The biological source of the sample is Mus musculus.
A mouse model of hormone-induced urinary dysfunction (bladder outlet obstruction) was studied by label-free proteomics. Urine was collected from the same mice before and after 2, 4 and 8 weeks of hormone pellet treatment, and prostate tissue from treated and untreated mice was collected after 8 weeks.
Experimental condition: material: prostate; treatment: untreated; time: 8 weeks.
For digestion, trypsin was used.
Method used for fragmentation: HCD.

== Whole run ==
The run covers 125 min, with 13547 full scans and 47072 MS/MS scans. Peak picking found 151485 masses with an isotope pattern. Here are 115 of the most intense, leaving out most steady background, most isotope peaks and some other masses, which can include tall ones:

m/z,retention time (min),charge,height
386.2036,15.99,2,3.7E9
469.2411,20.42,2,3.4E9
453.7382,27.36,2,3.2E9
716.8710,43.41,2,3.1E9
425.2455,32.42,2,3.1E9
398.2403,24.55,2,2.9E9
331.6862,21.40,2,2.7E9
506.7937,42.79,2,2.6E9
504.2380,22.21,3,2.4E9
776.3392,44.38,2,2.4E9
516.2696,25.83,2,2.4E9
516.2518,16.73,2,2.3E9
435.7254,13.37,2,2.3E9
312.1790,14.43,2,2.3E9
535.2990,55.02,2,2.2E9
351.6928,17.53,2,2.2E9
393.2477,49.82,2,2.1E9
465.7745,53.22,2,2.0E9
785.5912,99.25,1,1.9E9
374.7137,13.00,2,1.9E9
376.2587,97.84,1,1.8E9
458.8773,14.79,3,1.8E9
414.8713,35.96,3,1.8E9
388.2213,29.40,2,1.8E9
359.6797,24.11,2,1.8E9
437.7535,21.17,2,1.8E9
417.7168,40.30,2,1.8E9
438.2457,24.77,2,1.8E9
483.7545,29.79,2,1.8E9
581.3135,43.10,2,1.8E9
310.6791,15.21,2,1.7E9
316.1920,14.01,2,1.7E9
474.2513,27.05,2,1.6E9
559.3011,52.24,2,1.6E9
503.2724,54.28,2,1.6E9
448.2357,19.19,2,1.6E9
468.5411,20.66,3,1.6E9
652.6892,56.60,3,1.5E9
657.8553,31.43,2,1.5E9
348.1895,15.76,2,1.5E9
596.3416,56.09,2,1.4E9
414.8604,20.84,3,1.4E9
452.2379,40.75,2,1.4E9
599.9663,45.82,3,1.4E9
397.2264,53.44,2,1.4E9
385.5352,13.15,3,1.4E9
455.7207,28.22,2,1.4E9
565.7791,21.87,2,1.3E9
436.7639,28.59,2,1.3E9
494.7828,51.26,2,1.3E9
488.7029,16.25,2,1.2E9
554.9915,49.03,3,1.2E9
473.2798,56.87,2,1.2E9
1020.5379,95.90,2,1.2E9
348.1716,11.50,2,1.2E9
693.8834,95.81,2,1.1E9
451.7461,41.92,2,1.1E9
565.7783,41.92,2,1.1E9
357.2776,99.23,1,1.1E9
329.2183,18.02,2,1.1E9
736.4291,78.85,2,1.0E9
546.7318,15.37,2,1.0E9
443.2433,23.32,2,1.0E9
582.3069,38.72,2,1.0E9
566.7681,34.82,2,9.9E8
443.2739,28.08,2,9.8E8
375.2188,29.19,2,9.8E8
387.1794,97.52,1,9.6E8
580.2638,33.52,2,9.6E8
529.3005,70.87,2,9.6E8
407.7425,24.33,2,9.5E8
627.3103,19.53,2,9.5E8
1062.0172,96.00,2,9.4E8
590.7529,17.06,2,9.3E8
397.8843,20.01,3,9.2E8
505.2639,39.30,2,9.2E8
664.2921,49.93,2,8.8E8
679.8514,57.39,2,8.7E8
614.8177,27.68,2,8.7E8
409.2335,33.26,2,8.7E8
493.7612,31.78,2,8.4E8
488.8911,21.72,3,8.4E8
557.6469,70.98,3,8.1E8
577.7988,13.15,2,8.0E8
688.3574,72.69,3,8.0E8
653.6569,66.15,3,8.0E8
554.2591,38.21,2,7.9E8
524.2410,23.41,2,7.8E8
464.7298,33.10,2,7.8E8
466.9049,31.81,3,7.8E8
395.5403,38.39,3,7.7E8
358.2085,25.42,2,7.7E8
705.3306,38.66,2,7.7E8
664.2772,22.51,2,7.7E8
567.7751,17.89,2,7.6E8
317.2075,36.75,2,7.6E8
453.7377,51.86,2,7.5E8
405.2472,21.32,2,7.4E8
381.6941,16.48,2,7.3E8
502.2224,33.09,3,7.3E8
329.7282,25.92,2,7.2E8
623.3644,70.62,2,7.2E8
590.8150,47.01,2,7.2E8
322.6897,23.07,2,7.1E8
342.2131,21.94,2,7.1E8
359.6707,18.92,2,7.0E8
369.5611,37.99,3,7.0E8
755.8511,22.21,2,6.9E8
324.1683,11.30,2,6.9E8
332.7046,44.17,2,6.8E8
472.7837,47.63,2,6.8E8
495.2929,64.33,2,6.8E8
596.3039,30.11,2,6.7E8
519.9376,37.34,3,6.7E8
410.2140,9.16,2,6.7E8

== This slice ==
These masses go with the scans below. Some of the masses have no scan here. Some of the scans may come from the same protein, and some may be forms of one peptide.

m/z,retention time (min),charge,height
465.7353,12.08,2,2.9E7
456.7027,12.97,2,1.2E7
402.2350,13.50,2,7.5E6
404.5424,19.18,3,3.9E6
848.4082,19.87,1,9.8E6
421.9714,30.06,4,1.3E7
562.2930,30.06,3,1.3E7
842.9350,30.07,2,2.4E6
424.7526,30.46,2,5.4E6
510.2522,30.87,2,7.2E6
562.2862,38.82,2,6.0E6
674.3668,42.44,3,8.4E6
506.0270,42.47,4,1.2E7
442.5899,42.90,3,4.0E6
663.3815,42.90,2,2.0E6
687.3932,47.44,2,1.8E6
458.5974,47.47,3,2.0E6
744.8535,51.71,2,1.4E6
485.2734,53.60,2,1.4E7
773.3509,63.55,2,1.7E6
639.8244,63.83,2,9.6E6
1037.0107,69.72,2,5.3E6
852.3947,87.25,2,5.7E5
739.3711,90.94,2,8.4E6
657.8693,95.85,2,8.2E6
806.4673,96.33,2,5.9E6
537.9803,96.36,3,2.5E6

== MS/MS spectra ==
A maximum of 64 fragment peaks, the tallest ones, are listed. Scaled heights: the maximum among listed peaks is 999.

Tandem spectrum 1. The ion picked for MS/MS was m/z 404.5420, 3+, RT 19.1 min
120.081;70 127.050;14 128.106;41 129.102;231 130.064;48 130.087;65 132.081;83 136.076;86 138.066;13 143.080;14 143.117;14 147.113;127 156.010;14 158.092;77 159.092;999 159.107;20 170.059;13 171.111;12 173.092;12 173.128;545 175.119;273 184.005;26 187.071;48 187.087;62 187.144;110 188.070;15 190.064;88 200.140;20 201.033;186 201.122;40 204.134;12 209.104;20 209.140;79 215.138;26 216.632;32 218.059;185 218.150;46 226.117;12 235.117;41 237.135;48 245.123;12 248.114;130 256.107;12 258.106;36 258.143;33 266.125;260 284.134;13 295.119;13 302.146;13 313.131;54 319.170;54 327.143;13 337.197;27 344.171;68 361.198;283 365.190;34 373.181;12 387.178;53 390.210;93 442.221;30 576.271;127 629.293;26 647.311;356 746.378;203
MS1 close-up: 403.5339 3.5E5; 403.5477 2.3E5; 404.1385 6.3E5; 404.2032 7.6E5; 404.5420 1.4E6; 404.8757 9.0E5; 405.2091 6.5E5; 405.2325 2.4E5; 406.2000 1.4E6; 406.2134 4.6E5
Ions assigned: 175.119 -> y1 +R, 319.170 -> y3 +GS, 390.210 -> y4 +A, 576.271 -> y6 +GE, 647.311 -> y7 +A, 746.378 -> y8 +V, 442.221 -> y9^2 +H, 201.122 -> b2 +SL, 258.143 -> b3 +G, 158.092 -> y1-NH3, 245.123 -> y2-NH3, 302.146 -> y3-NH3, 373.181 -> y4-NH3, 629.293 -> y7-H2O, 173.128 -> a2, 258.106 -> int(AGE), 266.125 -> int(GAH), 365.190 -> int(GAHV)
Sequences that fit:
1) SLGAHVAGEAGSR 99%

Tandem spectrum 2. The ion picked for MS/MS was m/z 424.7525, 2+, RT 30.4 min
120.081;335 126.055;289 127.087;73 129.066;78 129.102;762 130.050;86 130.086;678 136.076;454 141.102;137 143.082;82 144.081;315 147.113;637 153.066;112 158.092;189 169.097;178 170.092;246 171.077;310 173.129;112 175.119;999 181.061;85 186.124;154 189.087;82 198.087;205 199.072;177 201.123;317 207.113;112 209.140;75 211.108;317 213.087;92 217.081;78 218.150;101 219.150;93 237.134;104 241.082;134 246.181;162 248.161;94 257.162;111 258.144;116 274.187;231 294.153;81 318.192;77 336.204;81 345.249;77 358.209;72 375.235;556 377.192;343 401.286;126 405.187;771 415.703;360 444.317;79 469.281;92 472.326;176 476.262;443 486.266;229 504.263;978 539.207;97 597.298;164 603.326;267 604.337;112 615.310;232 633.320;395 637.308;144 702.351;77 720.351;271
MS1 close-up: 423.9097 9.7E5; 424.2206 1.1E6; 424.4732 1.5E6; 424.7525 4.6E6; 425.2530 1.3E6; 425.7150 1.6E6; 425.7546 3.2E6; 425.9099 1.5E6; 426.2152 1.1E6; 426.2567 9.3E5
Ions assigned: 147.113 -> y1 +K, 246.181 -> y2 +V, 345.249 -> y3 +V, 444.317 -> y4 +V, 211.108 -> b2 +LN(-nh3), 405.187 -> b4 +GH, 603.326 -> b6 +VV, 129.102 -> y1-H2O, 130.086 -> y1-NH3, 377.192 -> a4, 336.204 -> int(HVV)
Sequences that fit:
1) LN(-nh3)GHVVVK 70%

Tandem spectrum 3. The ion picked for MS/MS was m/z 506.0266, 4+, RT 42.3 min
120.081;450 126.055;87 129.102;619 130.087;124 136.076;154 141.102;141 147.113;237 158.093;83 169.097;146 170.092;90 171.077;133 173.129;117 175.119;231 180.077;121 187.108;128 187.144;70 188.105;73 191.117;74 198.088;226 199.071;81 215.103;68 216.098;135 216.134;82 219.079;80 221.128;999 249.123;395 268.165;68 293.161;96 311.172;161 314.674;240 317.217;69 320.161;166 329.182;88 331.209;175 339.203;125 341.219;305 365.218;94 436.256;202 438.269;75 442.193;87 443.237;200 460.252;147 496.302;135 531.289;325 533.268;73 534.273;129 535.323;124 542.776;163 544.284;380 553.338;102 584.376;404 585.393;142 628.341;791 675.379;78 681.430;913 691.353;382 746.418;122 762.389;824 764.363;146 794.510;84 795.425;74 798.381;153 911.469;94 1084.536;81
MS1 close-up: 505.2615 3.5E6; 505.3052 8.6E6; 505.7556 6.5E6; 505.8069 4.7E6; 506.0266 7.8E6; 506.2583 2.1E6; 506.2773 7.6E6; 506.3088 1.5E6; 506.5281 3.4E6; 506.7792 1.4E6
Ions assigned: 175.119 -> y1 +R, 331.209 -> y3 +GV, 460.252 -> y4 +E, 531.289 -> y5 +A, 628.341 -> y6 +P, 314.674 -> y6^2, 1084.536 -> b11, 542.776 -> b11^2, 158.093 -> y1-NH3
Sequences that fit:
1) ASKPMKPAASDLPVPAEGVR 90%
Likely interfering peptide: QSLPPGLAVK, charge 2, m/z 505.31; its peaks: 147.113 -> y1, 216.098 -> b2, 317.217 -> y3, 329.182 -> b3, 584.376 -> y6, 681.430 -> y7, 794.510 -> y8

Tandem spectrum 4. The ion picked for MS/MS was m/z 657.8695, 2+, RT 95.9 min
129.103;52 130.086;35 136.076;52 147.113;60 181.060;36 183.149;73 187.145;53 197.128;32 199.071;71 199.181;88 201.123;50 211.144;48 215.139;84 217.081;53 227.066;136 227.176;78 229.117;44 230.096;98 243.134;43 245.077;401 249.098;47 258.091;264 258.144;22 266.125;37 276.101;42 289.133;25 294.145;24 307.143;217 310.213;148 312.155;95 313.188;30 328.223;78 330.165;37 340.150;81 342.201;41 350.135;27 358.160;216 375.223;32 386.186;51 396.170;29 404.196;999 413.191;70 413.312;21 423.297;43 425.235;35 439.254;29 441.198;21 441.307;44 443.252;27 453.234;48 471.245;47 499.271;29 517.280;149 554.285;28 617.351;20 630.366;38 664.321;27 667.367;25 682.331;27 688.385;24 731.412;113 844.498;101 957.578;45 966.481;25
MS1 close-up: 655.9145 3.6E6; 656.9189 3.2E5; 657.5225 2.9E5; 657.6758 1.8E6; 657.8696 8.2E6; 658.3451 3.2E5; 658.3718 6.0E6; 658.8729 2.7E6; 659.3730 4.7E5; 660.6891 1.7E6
Ions assigned: 147.113 -> y1 +K, 307.143 -> y2 +C(cam), 404.196 -> y3 +P, 517.280 -> y4 +L, 630.366 -> y5 +L, 731.412 -> y6 +T, 844.498 -> y7 +L, 957.578 -> y8 +L, 245.077 -> b2 +ED, 358.160 -> b3 +I, 471.245 -> b4 +L, 129.103 -> y1-H2O, 130.086 -> y1-NH3, 289.133 -> y2-H2O, 386.186 -> y3-H2O, 499.271 -> y4-H2O, 227.066 -> b2-H2O, 340.150 -> b3-H2O, 453.234 -> b4-H2O, 667.367 -> b6-H2O, 217.081 -> a2, 330.165 -> a3, 443.252 -> a4, 183.149 -> int(LP-CO), 187.145 -> int(LT-CO), 197.128 -> int(LT-H2O), 199.181 -> int(IL-CO), 201.123 -> int(DI-CO), 211.144 -> int(LP), 215.139 -> int(LT), 227.176 -> int(IL), 229.117 -> int(DI), 230.096 -> int(PC(cam)-CO), 258.091 -> int(PC(cam)), 310.213 -> int(LLT-H2O), 328.223 -> int(LLT), 342.201 -> int(DIL), 441.307 -> int(ILLT)
Sequences that fit:
1) EDILLTLLPC(cam)K 99%

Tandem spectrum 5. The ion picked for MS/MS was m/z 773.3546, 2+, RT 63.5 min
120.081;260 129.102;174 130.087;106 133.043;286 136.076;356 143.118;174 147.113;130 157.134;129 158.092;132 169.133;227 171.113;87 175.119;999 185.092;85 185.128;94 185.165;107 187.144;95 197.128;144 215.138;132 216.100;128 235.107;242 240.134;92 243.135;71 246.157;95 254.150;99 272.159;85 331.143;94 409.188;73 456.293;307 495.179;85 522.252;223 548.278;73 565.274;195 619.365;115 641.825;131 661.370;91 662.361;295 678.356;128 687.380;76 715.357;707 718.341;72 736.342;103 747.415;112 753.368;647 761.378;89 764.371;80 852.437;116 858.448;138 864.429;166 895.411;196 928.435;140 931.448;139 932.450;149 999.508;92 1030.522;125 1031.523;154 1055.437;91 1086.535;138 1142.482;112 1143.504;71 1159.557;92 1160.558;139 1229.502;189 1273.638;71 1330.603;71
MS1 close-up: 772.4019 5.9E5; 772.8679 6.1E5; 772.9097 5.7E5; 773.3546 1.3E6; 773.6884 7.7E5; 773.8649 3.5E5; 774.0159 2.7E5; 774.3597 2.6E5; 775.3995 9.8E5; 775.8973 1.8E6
Ions assigned: 175.119 -> y1 +R, 753.368 -> y6, 852.437 -> y7 +V, 999.508 -> y8 +F, 1086.535 -> y9 +S, 1330.603 -> y11 +DE, 216.100 -> b2 +NT, 158.092 -> y1-NH3, 736.342 -> y6-NH3, 254.150 -> int(VPG), 120.081 -> immonium F, 136.076 -> immonium Y
Sequences that fit:
1) NTDESFVPGYNFR 99%

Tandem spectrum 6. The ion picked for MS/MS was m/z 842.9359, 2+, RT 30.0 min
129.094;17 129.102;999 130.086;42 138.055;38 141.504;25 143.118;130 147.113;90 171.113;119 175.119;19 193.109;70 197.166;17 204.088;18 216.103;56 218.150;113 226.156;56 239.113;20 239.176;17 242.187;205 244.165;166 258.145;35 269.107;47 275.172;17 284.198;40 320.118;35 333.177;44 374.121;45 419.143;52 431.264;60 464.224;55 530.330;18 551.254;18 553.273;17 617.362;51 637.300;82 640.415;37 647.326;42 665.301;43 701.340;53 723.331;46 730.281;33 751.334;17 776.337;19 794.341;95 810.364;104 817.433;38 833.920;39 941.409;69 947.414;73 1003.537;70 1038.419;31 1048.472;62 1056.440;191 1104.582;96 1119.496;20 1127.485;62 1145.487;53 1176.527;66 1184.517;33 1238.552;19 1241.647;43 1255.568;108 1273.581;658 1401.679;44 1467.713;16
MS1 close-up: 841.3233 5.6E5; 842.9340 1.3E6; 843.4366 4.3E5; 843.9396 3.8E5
Ions assigned: 147.113 -> y1 +K, 218.150 -> y2 +A, 333.177 -> y3 +D, 723.331 -> y6 +NEF, 810.364 -> y7 +S, 947.414 -> y8 +H, 1048.472 -> y9 +T, 1119.496 -> y10 +A, 1176.527 -> y11 +G, 1273.581 -> y12 +P, 637.300 -> y12^2, 1401.679 -> y13 +K, 701.340 -> y13^2, 171.113 -> b2 +GI, 284.198 -> b3 +I, 1467.713 -> b14, 129.102 -> y1-H2O, 130.086 -> y1-NH3, 551.254 -> y10-H2O^2, 1255.568 -> y12-H2O, 143.118 -> a2, 464.224 -> int(PGATH)
Sequences that fit:
1) GIIKPGATHSNEFDAK 99%

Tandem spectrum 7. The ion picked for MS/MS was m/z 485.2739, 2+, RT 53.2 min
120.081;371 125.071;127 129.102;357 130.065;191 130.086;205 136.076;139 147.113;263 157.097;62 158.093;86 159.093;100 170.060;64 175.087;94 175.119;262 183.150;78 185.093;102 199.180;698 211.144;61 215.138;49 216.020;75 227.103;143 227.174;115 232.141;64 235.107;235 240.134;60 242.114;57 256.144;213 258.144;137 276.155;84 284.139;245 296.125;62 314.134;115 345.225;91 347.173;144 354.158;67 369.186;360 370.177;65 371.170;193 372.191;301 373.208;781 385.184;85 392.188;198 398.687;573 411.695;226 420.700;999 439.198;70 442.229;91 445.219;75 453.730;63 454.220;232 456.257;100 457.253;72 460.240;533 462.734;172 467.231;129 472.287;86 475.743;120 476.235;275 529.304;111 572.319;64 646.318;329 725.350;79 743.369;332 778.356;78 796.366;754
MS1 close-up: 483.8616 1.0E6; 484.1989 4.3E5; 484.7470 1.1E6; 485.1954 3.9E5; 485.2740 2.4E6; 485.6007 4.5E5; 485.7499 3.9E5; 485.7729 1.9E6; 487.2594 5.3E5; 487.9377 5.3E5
Ions assigned: 147.113 -> y1 +K, 276.155 -> y2 +E, 373.208 -> y3 +P, 460.240 -> y4 +S, 646.318 -> y5 +W, 743.369 -> y6 +P, 372.191 -> y6^2, 227.174 -> b2 +LL, 129.102 -> y1-H2O, 130.086 -> y1-NH3, 258.144 -> y2-H2O, 442.229 -> y4-H2O, 199.180 -> a2, 296.125 -> int(SPE-H2O), 314.134 -> int(SPE), 371.170 -> int(PWS), 159.093 -> immonium W
Sequences that fit:
1) LLPWSPEK 99%

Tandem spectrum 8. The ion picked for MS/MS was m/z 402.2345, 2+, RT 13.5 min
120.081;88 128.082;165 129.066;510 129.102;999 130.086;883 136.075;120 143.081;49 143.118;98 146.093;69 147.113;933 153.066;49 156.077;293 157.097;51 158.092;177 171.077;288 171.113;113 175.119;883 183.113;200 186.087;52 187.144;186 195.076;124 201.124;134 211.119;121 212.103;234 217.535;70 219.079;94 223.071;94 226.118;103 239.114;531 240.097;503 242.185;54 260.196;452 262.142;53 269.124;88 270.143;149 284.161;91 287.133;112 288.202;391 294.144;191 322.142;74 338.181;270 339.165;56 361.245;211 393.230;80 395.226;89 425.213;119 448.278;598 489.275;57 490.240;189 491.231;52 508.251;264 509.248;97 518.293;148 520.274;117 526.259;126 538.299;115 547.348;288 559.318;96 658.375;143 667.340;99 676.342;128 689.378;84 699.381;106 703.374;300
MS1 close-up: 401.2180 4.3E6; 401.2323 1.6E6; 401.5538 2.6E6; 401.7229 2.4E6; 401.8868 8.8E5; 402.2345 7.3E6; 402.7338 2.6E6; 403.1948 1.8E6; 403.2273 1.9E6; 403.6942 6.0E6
Ions assigned: 147.113 -> y1 +K, 260.196 -> y2 +L, 361.245 -> y3 +T, 448.278 -> y4 +S, 547.348 -> y5 +V, 129.102 -> y1-H2O, 130.086 -> y1-NH3, 242.185 -> y2-H2O, 658.375 -> y6-NH3, 239.114 -> b2-H2O, 240.097 -> b2-NH3, 338.181 -> b3-H2O, 339.165 -> b3-NH3, 425.213 -> b4-H2O, 526.259 -> b5-H2O, 393.230 -> parent-H2O^2
Sequences that fit:
1) QQVSTLK 99%

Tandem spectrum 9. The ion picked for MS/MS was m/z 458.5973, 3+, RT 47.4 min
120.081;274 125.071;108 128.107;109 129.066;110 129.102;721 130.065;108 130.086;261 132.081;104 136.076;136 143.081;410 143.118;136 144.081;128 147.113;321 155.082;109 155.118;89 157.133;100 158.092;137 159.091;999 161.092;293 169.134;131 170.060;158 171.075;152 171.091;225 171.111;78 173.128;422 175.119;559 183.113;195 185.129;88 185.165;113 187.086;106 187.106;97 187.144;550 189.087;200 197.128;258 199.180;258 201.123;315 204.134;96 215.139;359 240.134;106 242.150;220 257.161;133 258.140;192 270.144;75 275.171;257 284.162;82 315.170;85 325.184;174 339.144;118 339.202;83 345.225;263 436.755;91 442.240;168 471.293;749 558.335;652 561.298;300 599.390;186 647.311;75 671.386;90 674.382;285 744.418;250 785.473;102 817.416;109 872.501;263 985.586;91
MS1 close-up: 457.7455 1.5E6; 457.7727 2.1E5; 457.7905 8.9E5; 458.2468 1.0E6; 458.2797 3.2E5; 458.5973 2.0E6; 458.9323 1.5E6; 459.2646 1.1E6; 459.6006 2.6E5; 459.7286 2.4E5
Ions assigned: 147.113 -> y1 +K, 275.171 -> y2 +Q, 471.293 -> y4 +PV, 599.390 -> y5 +K, 785.473 -> y6 +W, 872.501 -> y7 +S, 436.755 -> y7^2, 985.586 -> y8 +L, 189.087 -> b2 +ST, 129.102 -> y1-H2O, 130.086 -> y1-NH3, 257.161 -> y2-H2O, 171.075 -> b2-H2O, 270.144 -> b3-H2O, 161.092 -> a2, 159.091 -> immonium W
Sequences that fit:
1) STVTLSWKPVQK 99%

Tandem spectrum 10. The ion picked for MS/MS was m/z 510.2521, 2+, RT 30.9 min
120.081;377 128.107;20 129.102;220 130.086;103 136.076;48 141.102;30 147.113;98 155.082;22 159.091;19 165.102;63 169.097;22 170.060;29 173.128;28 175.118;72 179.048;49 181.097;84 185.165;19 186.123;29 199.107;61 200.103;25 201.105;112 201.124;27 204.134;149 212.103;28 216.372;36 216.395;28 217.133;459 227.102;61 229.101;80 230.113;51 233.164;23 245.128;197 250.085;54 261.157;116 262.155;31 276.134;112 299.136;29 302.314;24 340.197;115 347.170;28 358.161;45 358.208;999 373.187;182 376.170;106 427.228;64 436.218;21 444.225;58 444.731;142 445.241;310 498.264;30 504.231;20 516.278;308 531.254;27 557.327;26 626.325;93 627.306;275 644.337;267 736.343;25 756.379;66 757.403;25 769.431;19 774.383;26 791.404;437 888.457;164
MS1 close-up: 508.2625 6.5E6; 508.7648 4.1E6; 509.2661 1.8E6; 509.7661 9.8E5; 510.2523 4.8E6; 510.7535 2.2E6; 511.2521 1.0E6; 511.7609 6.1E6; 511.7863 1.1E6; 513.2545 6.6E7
Ions assigned: 147.113 -> y1 +K, 204.134 -> y2 +G, 261.157 -> y3 +G, 358.208 -> y4 +P, 445.241 -> y5 +S, 516.278 -> y6 +A, 644.337 -> y7 +Q, 791.404 -> y8 +F, 888.457 -> y9 +P, 444.731 -> y9^2, 229.101 -> b2 +MP, 376.170 -> b3 +F, 504.231 -> b4 +Q, 129.102 -> y1-H2O, 130.086 -> y1-NH3, 186.123 -> y2-H2O, 340.197 -> y4-H2O, 427.228 -> y5-H2O, 498.264 -> y6-H2O, 626.325 -> y7-H2O, 627.306 -> y7-NH3, 774.383 -> y8-NH3, 436.218 -> y9-NH3^2, 358.161 -> b3-H2O, 201.105 -> a2, 155.082 -> int(PG), 200.103 -> int(QA), 212.103 -> int(PGG), 217.133 -> int(PF-CO), 245.128 -> int(PF), 276.134 -> int(FQ), 299.136 -> int(SPGG), 347.170 -> int(FQA), 373.187 -> int(PFQ), 444.225 -> int(PFQA), 531.254 -> int(PFQAS), 120.081 -> immonium F
Sequences that fit:
1) MPFQASPGGK 99%

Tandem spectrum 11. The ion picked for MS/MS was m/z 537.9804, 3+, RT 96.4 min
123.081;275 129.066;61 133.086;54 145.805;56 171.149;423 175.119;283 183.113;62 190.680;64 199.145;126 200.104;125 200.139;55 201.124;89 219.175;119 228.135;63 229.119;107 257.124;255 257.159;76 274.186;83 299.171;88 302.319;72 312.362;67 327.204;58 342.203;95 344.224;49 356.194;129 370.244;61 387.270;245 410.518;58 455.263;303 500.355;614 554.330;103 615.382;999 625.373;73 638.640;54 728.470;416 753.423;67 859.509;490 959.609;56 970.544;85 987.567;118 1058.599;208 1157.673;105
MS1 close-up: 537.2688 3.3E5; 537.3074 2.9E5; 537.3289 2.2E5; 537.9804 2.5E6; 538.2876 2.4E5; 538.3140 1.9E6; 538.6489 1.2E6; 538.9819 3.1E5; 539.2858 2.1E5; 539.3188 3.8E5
Ions assigned: 175.119 -> y1 +R, 274.186 -> y2 +V, 387.270 -> y3 +L, 500.355 -> y4 +I, 615.382 -> y5 +D, 728.470 -> y6 +I, 859.509 -> y7 +M, 987.567 -> y8 +Q, 1058.599 -> y9 +A, 1157.673 -> y10 +V, 199.145 -> b2 +VV, 327.204 -> b4 +GA, 455.263 -> b5 +Q, 554.330 -> b6 +V, 625.373 -> b7 +A, 753.423 -> b8 +Q, 257.159 -> y2-NH3, 370.244 -> y3-NH3, 970.544 -> y8-NH3, 171.149 -> a2, 129.066 -> int(GA), 200.104 -> int(AQ), 200.139 -> int(QV-CO), 201.124 -> int(ID-CO), 228.135 -> int(QV), 229.119 -> int(ID), 257.124 -> int(GAQ), 299.171 -> int(AQV), 342.203 -> int(IDI), 356.194 -> int(VGAQ)
Sequences that fit:
1) VVGAQVAQMIDILVR 99%

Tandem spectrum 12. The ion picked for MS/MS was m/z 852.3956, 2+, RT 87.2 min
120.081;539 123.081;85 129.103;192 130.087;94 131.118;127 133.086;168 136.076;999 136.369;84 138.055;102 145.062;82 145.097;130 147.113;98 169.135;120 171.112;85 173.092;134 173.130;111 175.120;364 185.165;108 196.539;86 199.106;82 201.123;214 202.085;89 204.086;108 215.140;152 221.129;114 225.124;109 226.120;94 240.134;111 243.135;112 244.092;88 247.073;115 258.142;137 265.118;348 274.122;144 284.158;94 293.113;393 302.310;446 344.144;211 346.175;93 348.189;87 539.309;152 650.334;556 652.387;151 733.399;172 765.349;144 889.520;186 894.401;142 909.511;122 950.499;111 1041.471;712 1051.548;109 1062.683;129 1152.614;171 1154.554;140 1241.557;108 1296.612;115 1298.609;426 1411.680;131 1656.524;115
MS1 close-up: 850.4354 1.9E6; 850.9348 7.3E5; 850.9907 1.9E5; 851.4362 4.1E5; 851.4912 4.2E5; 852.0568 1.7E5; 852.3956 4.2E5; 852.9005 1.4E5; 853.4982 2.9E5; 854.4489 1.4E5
Ions assigned: 175.120 -> y1 +R, 650.334 -> y5, 765.349 -> y6 +D, 894.401 -> y7 +E, 1041.471 -> y8 +F, 1154.554 -> y9 +I, 1298.609 -> y11 +GS, 1411.680 -> y12 +L, 293.113 -> b2 +YE, 265.118 -> a2, 145.062 -> int(GS), 171.112 -> int(LG), 173.130 -> int(SI-CO), 201.123 -> int(SI), 215.140 -> int(LT), 225.124 -> int(EL-H2O), 243.135 -> int(EL), 274.122 -> int(C(cam)L), 120.081 -> immonium F, 136.076 -> immonium Y
Sequences that fit:
1) YELGSIFEDTC(cam)LTR 90%

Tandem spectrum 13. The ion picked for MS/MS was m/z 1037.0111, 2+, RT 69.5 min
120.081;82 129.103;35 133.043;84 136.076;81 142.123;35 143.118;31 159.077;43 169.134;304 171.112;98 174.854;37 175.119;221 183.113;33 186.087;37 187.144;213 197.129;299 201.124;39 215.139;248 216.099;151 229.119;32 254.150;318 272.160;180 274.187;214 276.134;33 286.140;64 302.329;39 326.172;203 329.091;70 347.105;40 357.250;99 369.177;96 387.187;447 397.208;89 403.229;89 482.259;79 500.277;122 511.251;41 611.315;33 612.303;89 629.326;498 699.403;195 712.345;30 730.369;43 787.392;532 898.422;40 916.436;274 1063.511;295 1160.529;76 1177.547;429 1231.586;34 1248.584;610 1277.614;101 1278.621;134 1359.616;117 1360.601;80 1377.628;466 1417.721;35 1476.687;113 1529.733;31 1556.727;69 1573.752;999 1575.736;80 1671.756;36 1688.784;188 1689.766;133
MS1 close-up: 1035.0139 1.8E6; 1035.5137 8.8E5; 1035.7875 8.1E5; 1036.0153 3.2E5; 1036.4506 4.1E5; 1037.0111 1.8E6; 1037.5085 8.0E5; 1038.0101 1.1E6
Ions assigned: 175.119 -> y1 +R, 274.187 -> y2 +V, 403.229 -> y3 +E, 629.326 -> y5 +PE, 730.369 -> y6 +T, 787.392 -> y7 +G, 916.436 -> y8 +E, 1063.511 -> y9 +F, 1177.547 -> y10 +N, 1248.584 -> y11 +A, 1377.628 -> y12 +E, 1476.687 -> y13 +V, 1573.752 -> y14 +P, 1688.784 -> y15 +D, 215.139 -> b2 +IT, 272.160 -> b3 +G, 500.277 -> b5 +LD, 611.315 -> y5-H2O, 612.303 -> y5-NH3, 898.422 -> y8-H2O, 1160.529 -> y10-NH3, 1359.616 -> y12-H2O, 1360.601 -> y12-NH3, 1556.727 -> y14-NH3, 1671.756 -> y15-NH3, 197.129 -> b2-H2O, 254.150 -> b3-H2O, 482.259 -> b5-H2O, 187.144 -> a2, 143.118 -> int(GL-CO), 159.077 -> int(TG), 171.112 -> int(GL), 186.087 -> int(AN), 201.124 -> int(LD-CO), 229.119 -> int(LD), 286.140 -> int(GLD), 326.172 -> int(LDP), 387.187 -> int(TGLD), 397.208 -> int(PVEA), 511.251 -> int(PVEAN), 120.081 -> immonium F
Sequences that fit:
1) ITGLDPVEANFEGTPEEVR 99%

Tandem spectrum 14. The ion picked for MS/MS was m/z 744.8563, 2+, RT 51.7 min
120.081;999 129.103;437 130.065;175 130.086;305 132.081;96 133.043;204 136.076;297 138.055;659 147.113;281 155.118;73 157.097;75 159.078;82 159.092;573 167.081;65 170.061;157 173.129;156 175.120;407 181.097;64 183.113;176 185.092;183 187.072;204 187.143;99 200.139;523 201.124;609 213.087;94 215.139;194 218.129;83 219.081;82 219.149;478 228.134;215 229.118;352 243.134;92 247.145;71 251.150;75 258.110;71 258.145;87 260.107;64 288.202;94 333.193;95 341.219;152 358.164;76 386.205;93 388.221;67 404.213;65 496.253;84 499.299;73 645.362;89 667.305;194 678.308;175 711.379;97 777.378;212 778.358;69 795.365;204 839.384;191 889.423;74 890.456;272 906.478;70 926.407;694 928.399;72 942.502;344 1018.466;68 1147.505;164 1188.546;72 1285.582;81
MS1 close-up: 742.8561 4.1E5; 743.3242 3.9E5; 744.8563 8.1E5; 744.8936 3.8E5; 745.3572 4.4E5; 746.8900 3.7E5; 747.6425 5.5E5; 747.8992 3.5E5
Ions assigned: 147.113 -> y1 +K, 404.213 -> y3 +EQ, 645.362 -> y5 +LQ, 889.423 -> y7 +DE, 1018.466 -> y8 +E, 1147.505 -> y9 +E, 229.118 -> b2 +DL, 129.103 -> y1-H2O, 130.086 -> y1-NH3, 258.145 -> y2-NH3, 386.205 -> y3-H2O, 201.124 -> a2
Sequences that fit:
1) DLLEEDELQEQK 99%

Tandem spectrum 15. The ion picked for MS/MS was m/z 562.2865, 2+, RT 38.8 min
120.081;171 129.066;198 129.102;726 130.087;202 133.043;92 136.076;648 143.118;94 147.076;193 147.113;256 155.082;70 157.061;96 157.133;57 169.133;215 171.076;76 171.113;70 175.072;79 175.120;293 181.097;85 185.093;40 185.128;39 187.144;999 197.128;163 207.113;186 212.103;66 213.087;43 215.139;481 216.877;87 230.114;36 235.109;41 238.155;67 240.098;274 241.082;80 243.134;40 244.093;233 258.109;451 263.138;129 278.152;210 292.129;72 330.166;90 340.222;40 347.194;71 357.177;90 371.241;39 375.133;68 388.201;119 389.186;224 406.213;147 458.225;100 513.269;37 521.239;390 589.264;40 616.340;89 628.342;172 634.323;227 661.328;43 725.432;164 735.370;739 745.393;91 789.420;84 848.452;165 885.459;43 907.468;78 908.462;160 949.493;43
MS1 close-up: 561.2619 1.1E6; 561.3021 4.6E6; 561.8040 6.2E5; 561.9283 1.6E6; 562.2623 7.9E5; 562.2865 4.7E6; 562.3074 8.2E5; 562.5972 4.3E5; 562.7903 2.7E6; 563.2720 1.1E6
Ions assigned: 147.113 -> y1 +K, 278.152 -> y2 +M, 406.213 -> y3 +Q, 521.239 -> y4 +D, 634.323 -> y5 +I, 735.370 -> y6 +T, 848.452 -> y7 +I, 175.072 -> b2 +SS, 129.102 -> y1-H2O, 130.087 -> y1-NH3, 388.201 -> y3-H2O, 389.186 -> y3-NH3, 157.061 -> b2-H2O, 258.109 -> b3-H2O, 147.076 -> a2, 330.166 -> int(TID), 357.177 -> int(IDQ), 375.133 -> int(DQM), 458.225 -> int(TIDQ)
Sequences that fit:
1) SSTITIDQMK 99%

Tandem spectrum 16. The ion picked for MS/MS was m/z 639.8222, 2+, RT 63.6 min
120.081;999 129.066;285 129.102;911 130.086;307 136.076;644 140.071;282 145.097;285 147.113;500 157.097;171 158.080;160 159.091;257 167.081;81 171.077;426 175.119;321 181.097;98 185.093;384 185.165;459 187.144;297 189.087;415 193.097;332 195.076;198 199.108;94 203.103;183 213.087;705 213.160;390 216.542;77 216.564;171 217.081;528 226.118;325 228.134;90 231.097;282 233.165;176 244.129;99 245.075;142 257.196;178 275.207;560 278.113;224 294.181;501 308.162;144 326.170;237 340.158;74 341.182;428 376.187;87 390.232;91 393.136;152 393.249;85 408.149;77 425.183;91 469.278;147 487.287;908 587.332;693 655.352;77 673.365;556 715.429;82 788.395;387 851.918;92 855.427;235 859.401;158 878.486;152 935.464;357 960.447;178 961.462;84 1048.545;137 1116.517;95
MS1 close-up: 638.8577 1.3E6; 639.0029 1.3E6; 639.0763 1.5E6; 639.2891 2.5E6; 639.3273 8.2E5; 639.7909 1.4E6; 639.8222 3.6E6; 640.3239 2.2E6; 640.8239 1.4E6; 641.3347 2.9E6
Ions assigned: 147.113 -> y1 +K, 275.207 -> y2 +K, 390.232 -> y3 +D, 487.287 -> y4 +P, 673.365 -> y5 +W, 788.395 -> y6 +D, 935.464 -> y7 +F, 1048.545 -> y8 +L, 231.097 -> b2 +ET, 129.102 -> y1-H2O, 130.086 -> y1-NH3, 257.196 -> y2-H2O, 469.278 -> y4-H2O, 655.352 -> y5-H2O, 213.087 -> b2-H2O, 326.170 -> b3-H2O, 203.103 -> a2, 341.182 -> int(PDK), 376.187 -> int(LFD), 120.081 -> immonium F, 159.091 -> immonium W
Sequences that fit:
1) ETLFDWPDKK 99%

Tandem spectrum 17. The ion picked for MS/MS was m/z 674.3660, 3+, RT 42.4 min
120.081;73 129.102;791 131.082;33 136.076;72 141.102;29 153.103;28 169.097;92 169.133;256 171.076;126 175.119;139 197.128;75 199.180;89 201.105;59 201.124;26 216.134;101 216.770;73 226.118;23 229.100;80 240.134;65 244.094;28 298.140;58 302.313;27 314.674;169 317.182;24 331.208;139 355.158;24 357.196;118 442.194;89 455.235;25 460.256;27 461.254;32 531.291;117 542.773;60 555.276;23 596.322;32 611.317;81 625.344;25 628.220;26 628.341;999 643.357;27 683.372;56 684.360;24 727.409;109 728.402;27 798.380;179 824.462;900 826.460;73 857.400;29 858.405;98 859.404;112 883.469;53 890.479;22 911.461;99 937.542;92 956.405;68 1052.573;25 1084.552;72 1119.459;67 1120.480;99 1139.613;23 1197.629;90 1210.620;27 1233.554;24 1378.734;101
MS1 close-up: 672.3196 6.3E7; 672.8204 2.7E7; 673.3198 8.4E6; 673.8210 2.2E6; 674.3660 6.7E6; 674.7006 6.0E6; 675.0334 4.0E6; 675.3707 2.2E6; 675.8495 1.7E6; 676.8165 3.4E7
Same neutral mass as scan 3, in a different charge state and at about the same time. Recurring here: scan 3's b11, b11^2, y1, y3, y4, y5, y6 and y6^2.
Ions assigned: 175.119 -> y1 +R, 331.208 -> y3 +GV, 460.256 -> y4 +E, 531.291 -> y5 +A, 628.341 -> y6 +P, 314.674 -> y6^2, 727.409 -> y7 +V, 824.462 -> y8 +P, 937.542 -> y9 +L, 1052.573 -> y10 +D, 1139.613 -> y11 +S, 1378.734 -> y14 +PAA, 643.357 -> b6, 1084.552 -> b11, 542.773 -> b11^2, 1197.629 -> b12 +L, 611.317 -> y6-NH3, 625.344 -> b6-H2O, 131.082 -> a2, 141.102 -> int(PA-CO), 169.097 -> int(PA), 169.133 -> int(PV-CO), 197.128 -> int(PV), 201.105 -> int(PM-CO), 216.134 -> int(SK), 229.100 -> int(PM), 240.134 -> int(PAA), 298.140 -> int(PAE), 355.158 -> int(PAEG), 357.196 -> int(KPM), 442.194 -> int(PAASD), 555.276 -> int(PAASDL), 596.322 -> int(PMKPAA)
Sequences that fit:
1) ASKPMKPAASDLPVPAEGVR 99%

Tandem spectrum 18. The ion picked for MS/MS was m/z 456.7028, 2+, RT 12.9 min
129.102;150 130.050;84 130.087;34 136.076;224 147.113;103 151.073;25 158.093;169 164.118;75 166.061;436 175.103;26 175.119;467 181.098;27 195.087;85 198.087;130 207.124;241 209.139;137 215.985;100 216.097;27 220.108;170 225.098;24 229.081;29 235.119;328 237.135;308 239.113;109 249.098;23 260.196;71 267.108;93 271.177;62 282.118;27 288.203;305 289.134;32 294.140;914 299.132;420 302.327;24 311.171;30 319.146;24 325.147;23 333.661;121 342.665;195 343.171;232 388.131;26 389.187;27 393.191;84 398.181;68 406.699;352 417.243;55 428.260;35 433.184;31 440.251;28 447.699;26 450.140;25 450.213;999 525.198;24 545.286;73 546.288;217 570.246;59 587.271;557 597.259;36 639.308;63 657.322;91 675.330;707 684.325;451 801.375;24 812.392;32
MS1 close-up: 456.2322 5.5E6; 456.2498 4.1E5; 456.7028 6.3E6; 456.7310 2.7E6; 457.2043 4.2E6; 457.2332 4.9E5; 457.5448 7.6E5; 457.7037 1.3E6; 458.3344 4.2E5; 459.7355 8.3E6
Ions assigned: 175.119 -> y1 +R, 393.191 -> y3 +SM, 450.213 -> y4 +G, 587.271 -> y5 +H, 294.140 -> y5^2, 684.325 -> y6 +P, 342.665 -> y6^2, 229.081 -> b2 +(ac)-GE, 158.093 -> y1-NH3, 289.134 -> y2-NH3, 433.184 -> y4-NH3, 570.246 -> y5-NH3, 333.661 -> y6-H2O^2, 398.181 -> y7-H2O^2, 447.699 -> parent-H2O^2, 195.087 -> int(HG), 207.124 -> int(PH-CO), 235.119 -> int(PH), 282.118 -> int(HGS)
Sequences that fit:
1) (ac)-GEPHGSMR 99%

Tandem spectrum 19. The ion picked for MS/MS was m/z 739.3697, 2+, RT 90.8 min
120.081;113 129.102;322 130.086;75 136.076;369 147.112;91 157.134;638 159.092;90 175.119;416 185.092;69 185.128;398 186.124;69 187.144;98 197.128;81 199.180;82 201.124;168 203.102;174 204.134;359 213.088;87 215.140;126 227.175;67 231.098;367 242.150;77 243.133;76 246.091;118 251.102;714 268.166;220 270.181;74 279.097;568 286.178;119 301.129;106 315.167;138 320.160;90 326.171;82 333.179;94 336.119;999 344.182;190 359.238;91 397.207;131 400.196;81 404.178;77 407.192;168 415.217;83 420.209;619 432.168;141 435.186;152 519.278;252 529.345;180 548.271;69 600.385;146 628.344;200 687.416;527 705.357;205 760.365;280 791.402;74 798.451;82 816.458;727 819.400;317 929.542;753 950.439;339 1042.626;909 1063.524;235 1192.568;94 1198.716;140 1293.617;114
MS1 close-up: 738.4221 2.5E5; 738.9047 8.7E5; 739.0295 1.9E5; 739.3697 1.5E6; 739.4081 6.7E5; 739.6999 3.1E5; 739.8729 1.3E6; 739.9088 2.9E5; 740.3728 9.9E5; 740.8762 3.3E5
Ions assigned: 147.112 -> y1 +K, 204.134 -> y2 +G, 333.179 -> y3 +E, 420.209 -> y4 +S, 519.278 -> y5 +V, 705.357 -> y6 +W, 819.400 -> y7 +N, 950.439 -> y8 +M, 1063.524 -> y9 +L, 1192.568 -> y10 +E, 1293.617 -> y11 +T, 185.128 -> b2 +AL, 286.178 -> b3 +T, 415.217 -> b4 +E, 129.102 -> y1-H2O, 130.086 -> y1-NH3, 186.124 -> y2-H2O, 315.167 -> y3-H2O, 268.166 -> b3-H2O, 397.207 -> b4-H2O, 157.134 -> a2, 326.171 -> int(LTE-H2O), 344.182 -> int(LTE), 400.196 -> int(NWV), 432.168 -> int(MNW), 159.092 -> immonium W
Sequences that fit:
1) ALTELMNWVSEGK 99%

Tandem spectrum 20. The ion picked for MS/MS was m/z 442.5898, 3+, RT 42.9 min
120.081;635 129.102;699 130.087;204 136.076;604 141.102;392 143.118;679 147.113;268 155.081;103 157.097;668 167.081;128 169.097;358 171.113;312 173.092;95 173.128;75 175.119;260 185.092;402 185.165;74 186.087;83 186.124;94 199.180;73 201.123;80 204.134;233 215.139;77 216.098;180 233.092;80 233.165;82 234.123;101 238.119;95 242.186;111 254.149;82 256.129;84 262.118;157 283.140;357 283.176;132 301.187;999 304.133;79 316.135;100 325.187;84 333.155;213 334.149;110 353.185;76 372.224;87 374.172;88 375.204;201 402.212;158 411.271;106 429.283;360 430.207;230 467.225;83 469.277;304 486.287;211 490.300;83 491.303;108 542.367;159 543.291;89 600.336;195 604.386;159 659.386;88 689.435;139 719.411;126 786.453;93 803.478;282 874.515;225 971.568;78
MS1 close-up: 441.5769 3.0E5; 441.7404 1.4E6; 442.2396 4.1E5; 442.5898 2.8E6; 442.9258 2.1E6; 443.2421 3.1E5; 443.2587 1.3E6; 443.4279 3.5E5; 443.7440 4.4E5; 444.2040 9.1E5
Ions assigned: 147.113 -> y1 +K, 204.134 -> y2 +G, 301.187 -> y3 +P, 429.283 -> y4 +K, 542.367 -> y5 +I, 689.435 -> y6 +F, 803.478 -> y7 +N, 874.515 -> y8 +A, 971.568 -> y9 +P, 486.287 -> y9^2, 171.113 -> b2 +VA, 129.102 -> y1-H2O, 130.087 -> y1-NH3, 186.124 -> y2-H2O, 283.176 -> y3-H2O, 411.271 -> y4-H2O, 786.453 -> y7-NH3, 143.118 -> a2, 238.119 -> int(APS-H2O), 256.129 -> int(APS), 283.140 -> int(PAN), 333.155 -> int(ANF), 353.185 -> int(APSP), 375.204 -> int(NFI), 430.207 -> int(PANF), 467.225 -> int(PSPAN), 543.291 -> int(PANFI), 120.081 -> immonium F
Sequences that fit:
1) VAPSPANFIKPGK 99%

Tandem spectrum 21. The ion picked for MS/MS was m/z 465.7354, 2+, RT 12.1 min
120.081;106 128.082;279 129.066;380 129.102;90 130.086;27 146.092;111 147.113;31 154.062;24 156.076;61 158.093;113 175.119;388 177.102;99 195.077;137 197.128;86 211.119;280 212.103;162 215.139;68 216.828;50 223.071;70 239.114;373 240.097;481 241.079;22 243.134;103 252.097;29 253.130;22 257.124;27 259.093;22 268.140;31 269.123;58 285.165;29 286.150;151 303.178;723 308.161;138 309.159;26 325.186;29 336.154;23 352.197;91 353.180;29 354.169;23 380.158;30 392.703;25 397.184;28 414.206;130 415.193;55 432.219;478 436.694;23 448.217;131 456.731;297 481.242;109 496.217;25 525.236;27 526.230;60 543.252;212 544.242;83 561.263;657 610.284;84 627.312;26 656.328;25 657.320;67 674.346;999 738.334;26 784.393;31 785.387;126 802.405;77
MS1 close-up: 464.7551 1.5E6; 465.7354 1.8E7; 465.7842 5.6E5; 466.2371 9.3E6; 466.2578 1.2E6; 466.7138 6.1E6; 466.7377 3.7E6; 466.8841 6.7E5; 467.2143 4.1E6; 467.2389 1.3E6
Ions assigned: 175.119 -> y1 +R, 303.178 -> y2 +Q, 432.219 -> y3 +E, 561.263 -> y4 +E, 674.346 -> y5 +L, 802.405 -> y6 +Q, 257.124 -> b2 +QQ, 158.093 -> y1-NH3, 285.165 -> y2-H2O, 286.150 -> y2-NH3, 414.206 -> y3-H2O, 415.193 -> y3-NH3, 543.252 -> y4-H2O, 544.242 -> y4-NH3, 657.320 -> y5-NH3, 784.393 -> y6-H2O, 392.703 -> y6-H2O^2, 239.114 -> b2-H2O, 240.097 -> b2-NH3, 352.197 -> b3-H2O, 353.180 -> b3-NH3, 481.242 -> b4-H2O, 610.284 -> b5-H2O, 456.731 -> parent-H2O^2, 215.139 -> int(LE-CO), 243.134 -> int(LE), 259.093 -> int(EE)
Sequences that fit:
1) QQLEEQR 65%
2) QQIEEQR 30%
Mass alone cannot separate the I and L versions.

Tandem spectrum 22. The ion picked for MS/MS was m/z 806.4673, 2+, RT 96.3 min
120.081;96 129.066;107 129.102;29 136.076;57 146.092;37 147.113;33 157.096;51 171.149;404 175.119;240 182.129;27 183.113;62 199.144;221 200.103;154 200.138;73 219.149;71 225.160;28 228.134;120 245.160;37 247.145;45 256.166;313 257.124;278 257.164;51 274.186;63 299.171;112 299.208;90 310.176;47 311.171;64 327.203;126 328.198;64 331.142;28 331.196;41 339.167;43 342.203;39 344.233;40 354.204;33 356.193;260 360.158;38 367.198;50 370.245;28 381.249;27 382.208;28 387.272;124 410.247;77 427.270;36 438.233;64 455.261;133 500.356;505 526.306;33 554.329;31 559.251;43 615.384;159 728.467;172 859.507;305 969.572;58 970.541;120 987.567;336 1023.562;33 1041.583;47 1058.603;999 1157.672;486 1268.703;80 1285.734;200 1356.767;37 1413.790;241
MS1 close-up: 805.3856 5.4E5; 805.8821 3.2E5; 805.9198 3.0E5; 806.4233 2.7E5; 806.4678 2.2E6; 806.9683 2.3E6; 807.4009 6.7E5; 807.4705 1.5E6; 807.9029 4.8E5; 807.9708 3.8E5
Same neutral mass as scan 11, at another charge and at about the same time. Recurring here: that scan's y3, y4, y5, y6, y7, y8, y9 and y10.
Ions assigned: 175.119 -> y1 +R, 274.186 -> y2 +V, 387.272 -> y3 +L, 500.356 -> y4 +I, 615.384 -> y5 +D, 728.467 -> y6 +I, 859.507 -> y7 +M, 987.567 -> y8 +Q, 1058.603 -> y9 +A, 1157.672 -> y10 +V, 1285.734 -> y11 +Q, 1356.767 -> y12 +A, 1413.790 -> y13 +G, 199.144 -> b2 +VV, 256.166 -> b3 +G, 327.203 -> b4 +A, 455.261 -> b5 +Q, 554.329 -> b6 +V, 257.164 -> y2-NH3, 370.245 -> y3-NH3, 970.541 -> y8-NH3, 1041.583 -> y9-NH3, 1268.703 -> y11-NH3, 438.233 -> b5-NH3, 171.149 -> a2, 299.208 -> a4, 427.270 -> a5, 129.066 -> int(GA), 129.102 -> int(VG-CO), 157.096 -> int(VG), 200.103 -> int(AQ), 200.138 -> int(QV-CO), 228.134 -> int(QV), 257.124 -> int(GAQ), 299.171 -> int(AQV), 331.142 -> int(AQM), 342.203 -> int(IDI), 356.193 -> int(VGAQ), 360.158 -> int(MID)
Sequences that fit:
1) VVGAQVAQMIDILVR 99%

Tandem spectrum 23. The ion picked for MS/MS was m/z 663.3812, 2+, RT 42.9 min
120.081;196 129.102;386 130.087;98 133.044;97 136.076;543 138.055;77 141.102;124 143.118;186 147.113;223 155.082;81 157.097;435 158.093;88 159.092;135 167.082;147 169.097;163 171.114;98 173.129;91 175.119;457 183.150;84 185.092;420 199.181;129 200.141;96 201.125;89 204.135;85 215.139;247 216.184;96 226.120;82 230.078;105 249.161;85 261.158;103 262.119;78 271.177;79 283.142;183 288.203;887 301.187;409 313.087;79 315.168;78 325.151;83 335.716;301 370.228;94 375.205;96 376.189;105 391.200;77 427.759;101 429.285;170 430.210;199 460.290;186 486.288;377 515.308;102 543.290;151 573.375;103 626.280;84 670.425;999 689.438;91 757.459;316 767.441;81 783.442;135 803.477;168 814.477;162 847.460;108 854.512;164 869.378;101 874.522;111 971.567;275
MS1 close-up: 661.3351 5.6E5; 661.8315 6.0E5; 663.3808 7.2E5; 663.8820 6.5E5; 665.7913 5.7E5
The same neutral mass as scan 20, at another charge and at about the same time. Recurring here: that scan's y2, y3, y4, y6, y7, y8, y9 and y9^2.
Ions assigned: 147.113 -> y1 +K, 204.135 -> y2 +G, 301.187 -> y3 +P, 429.285 -> y4 +K, 689.438 -> y6 +FI, 803.477 -> y7 +N, 874.522 -> y8 +A, 971.567 -> y9 +P, 486.288 -> y9^2, 171.114 -> b2 +VA, 129.102 -> y1-H2O, 130.087 -> y1-NH3, 143.118 -> a2, 283.142 -> int(PAN), 375.205 -> int(NFI), 430.210 -> int(PANF), 543.290 -> int(PANFI), 120.081 -> immonium F
Sequences that fit:
1) VAPSPANFIKPGK 99%

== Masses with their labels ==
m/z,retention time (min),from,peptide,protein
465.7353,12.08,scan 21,QQLEEQR (I or L uncertain),Cald1 (or a close relative)
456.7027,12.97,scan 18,(ac)-GEPHGSMR,Gfus
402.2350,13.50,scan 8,QQVSTLK,Uso1
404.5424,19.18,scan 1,SLGAHVAGEAGSR,Pnliprp1
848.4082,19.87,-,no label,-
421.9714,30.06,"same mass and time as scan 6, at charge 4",GIIKPGATHSNEFDAK,Pnliprp1
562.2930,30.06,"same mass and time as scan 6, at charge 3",GIIKPGATHSNEFDAK,Pnliprp1
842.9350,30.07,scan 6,GIIKPGATHSNEFDAK,Pnliprp1
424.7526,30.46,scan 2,LN(-nh3)GHVVVK (uncertain),"Mlec, if the peptide is right"
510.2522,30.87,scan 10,MPFQASPGGK,Mecp2
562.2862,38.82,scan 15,SSTITIDQMK,Pdcd4
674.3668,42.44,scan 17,ASKPMKPAASDLPVPAEGVR,Cald1
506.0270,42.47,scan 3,ASKPMKPAASDLPVPAEGVR,Cald1
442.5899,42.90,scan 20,VAPSPANFIKPGK,Ggt1
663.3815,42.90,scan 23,VAPSPANFIKPGK,Ggt1
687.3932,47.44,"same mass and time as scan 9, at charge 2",STVTLSWKPVQK,Api5
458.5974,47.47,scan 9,STVTLSWKPVQK,Api5
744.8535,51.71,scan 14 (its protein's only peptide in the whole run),DLLEEDELQEQK,Ptpn23 (rests on one peptide)
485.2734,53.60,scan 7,LLPWSPEK,Pnliprp1
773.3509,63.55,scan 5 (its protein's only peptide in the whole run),NTDESFVPGYNFR,P2rx7 (rests on one peptide)
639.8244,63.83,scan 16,ETLFDWPDKK,Cdo1
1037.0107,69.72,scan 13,ITGLDPVEANFEGTPEEVR,Pnliprp1
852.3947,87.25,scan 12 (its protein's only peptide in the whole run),YELGSIFEDTC(cam)LTR,Slco4c1 (rests on one peptide)
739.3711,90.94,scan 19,ALTELMNWVSEGK,Ptgr1
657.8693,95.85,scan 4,EDILLTLLPC(cam)K,Pnliprp1
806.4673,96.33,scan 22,VVGAQVAQMIDILVR,Pnliprp1
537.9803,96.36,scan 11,VVGAQVAQMIDILVR,Pnliprp1

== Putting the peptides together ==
- Scans 1, 4, 6, 7, 11, 13 and 22: 6 peptides of Inactive pancreatic lipase-related protein 1 (Pnliprp1, Q5BKQ4). These scans cover residues 44-51, 142-156, 171-183, 190-208, 392-407 and 458-468 of its 473 residues.
- Scans 3, 17 and 21: 2 peptides of Caldesmon 1 (Cald1, E9QA15). These scans cover residues 367-373 and 666-685 of its 768 residues. 1 of the peptides could also come from a close relative.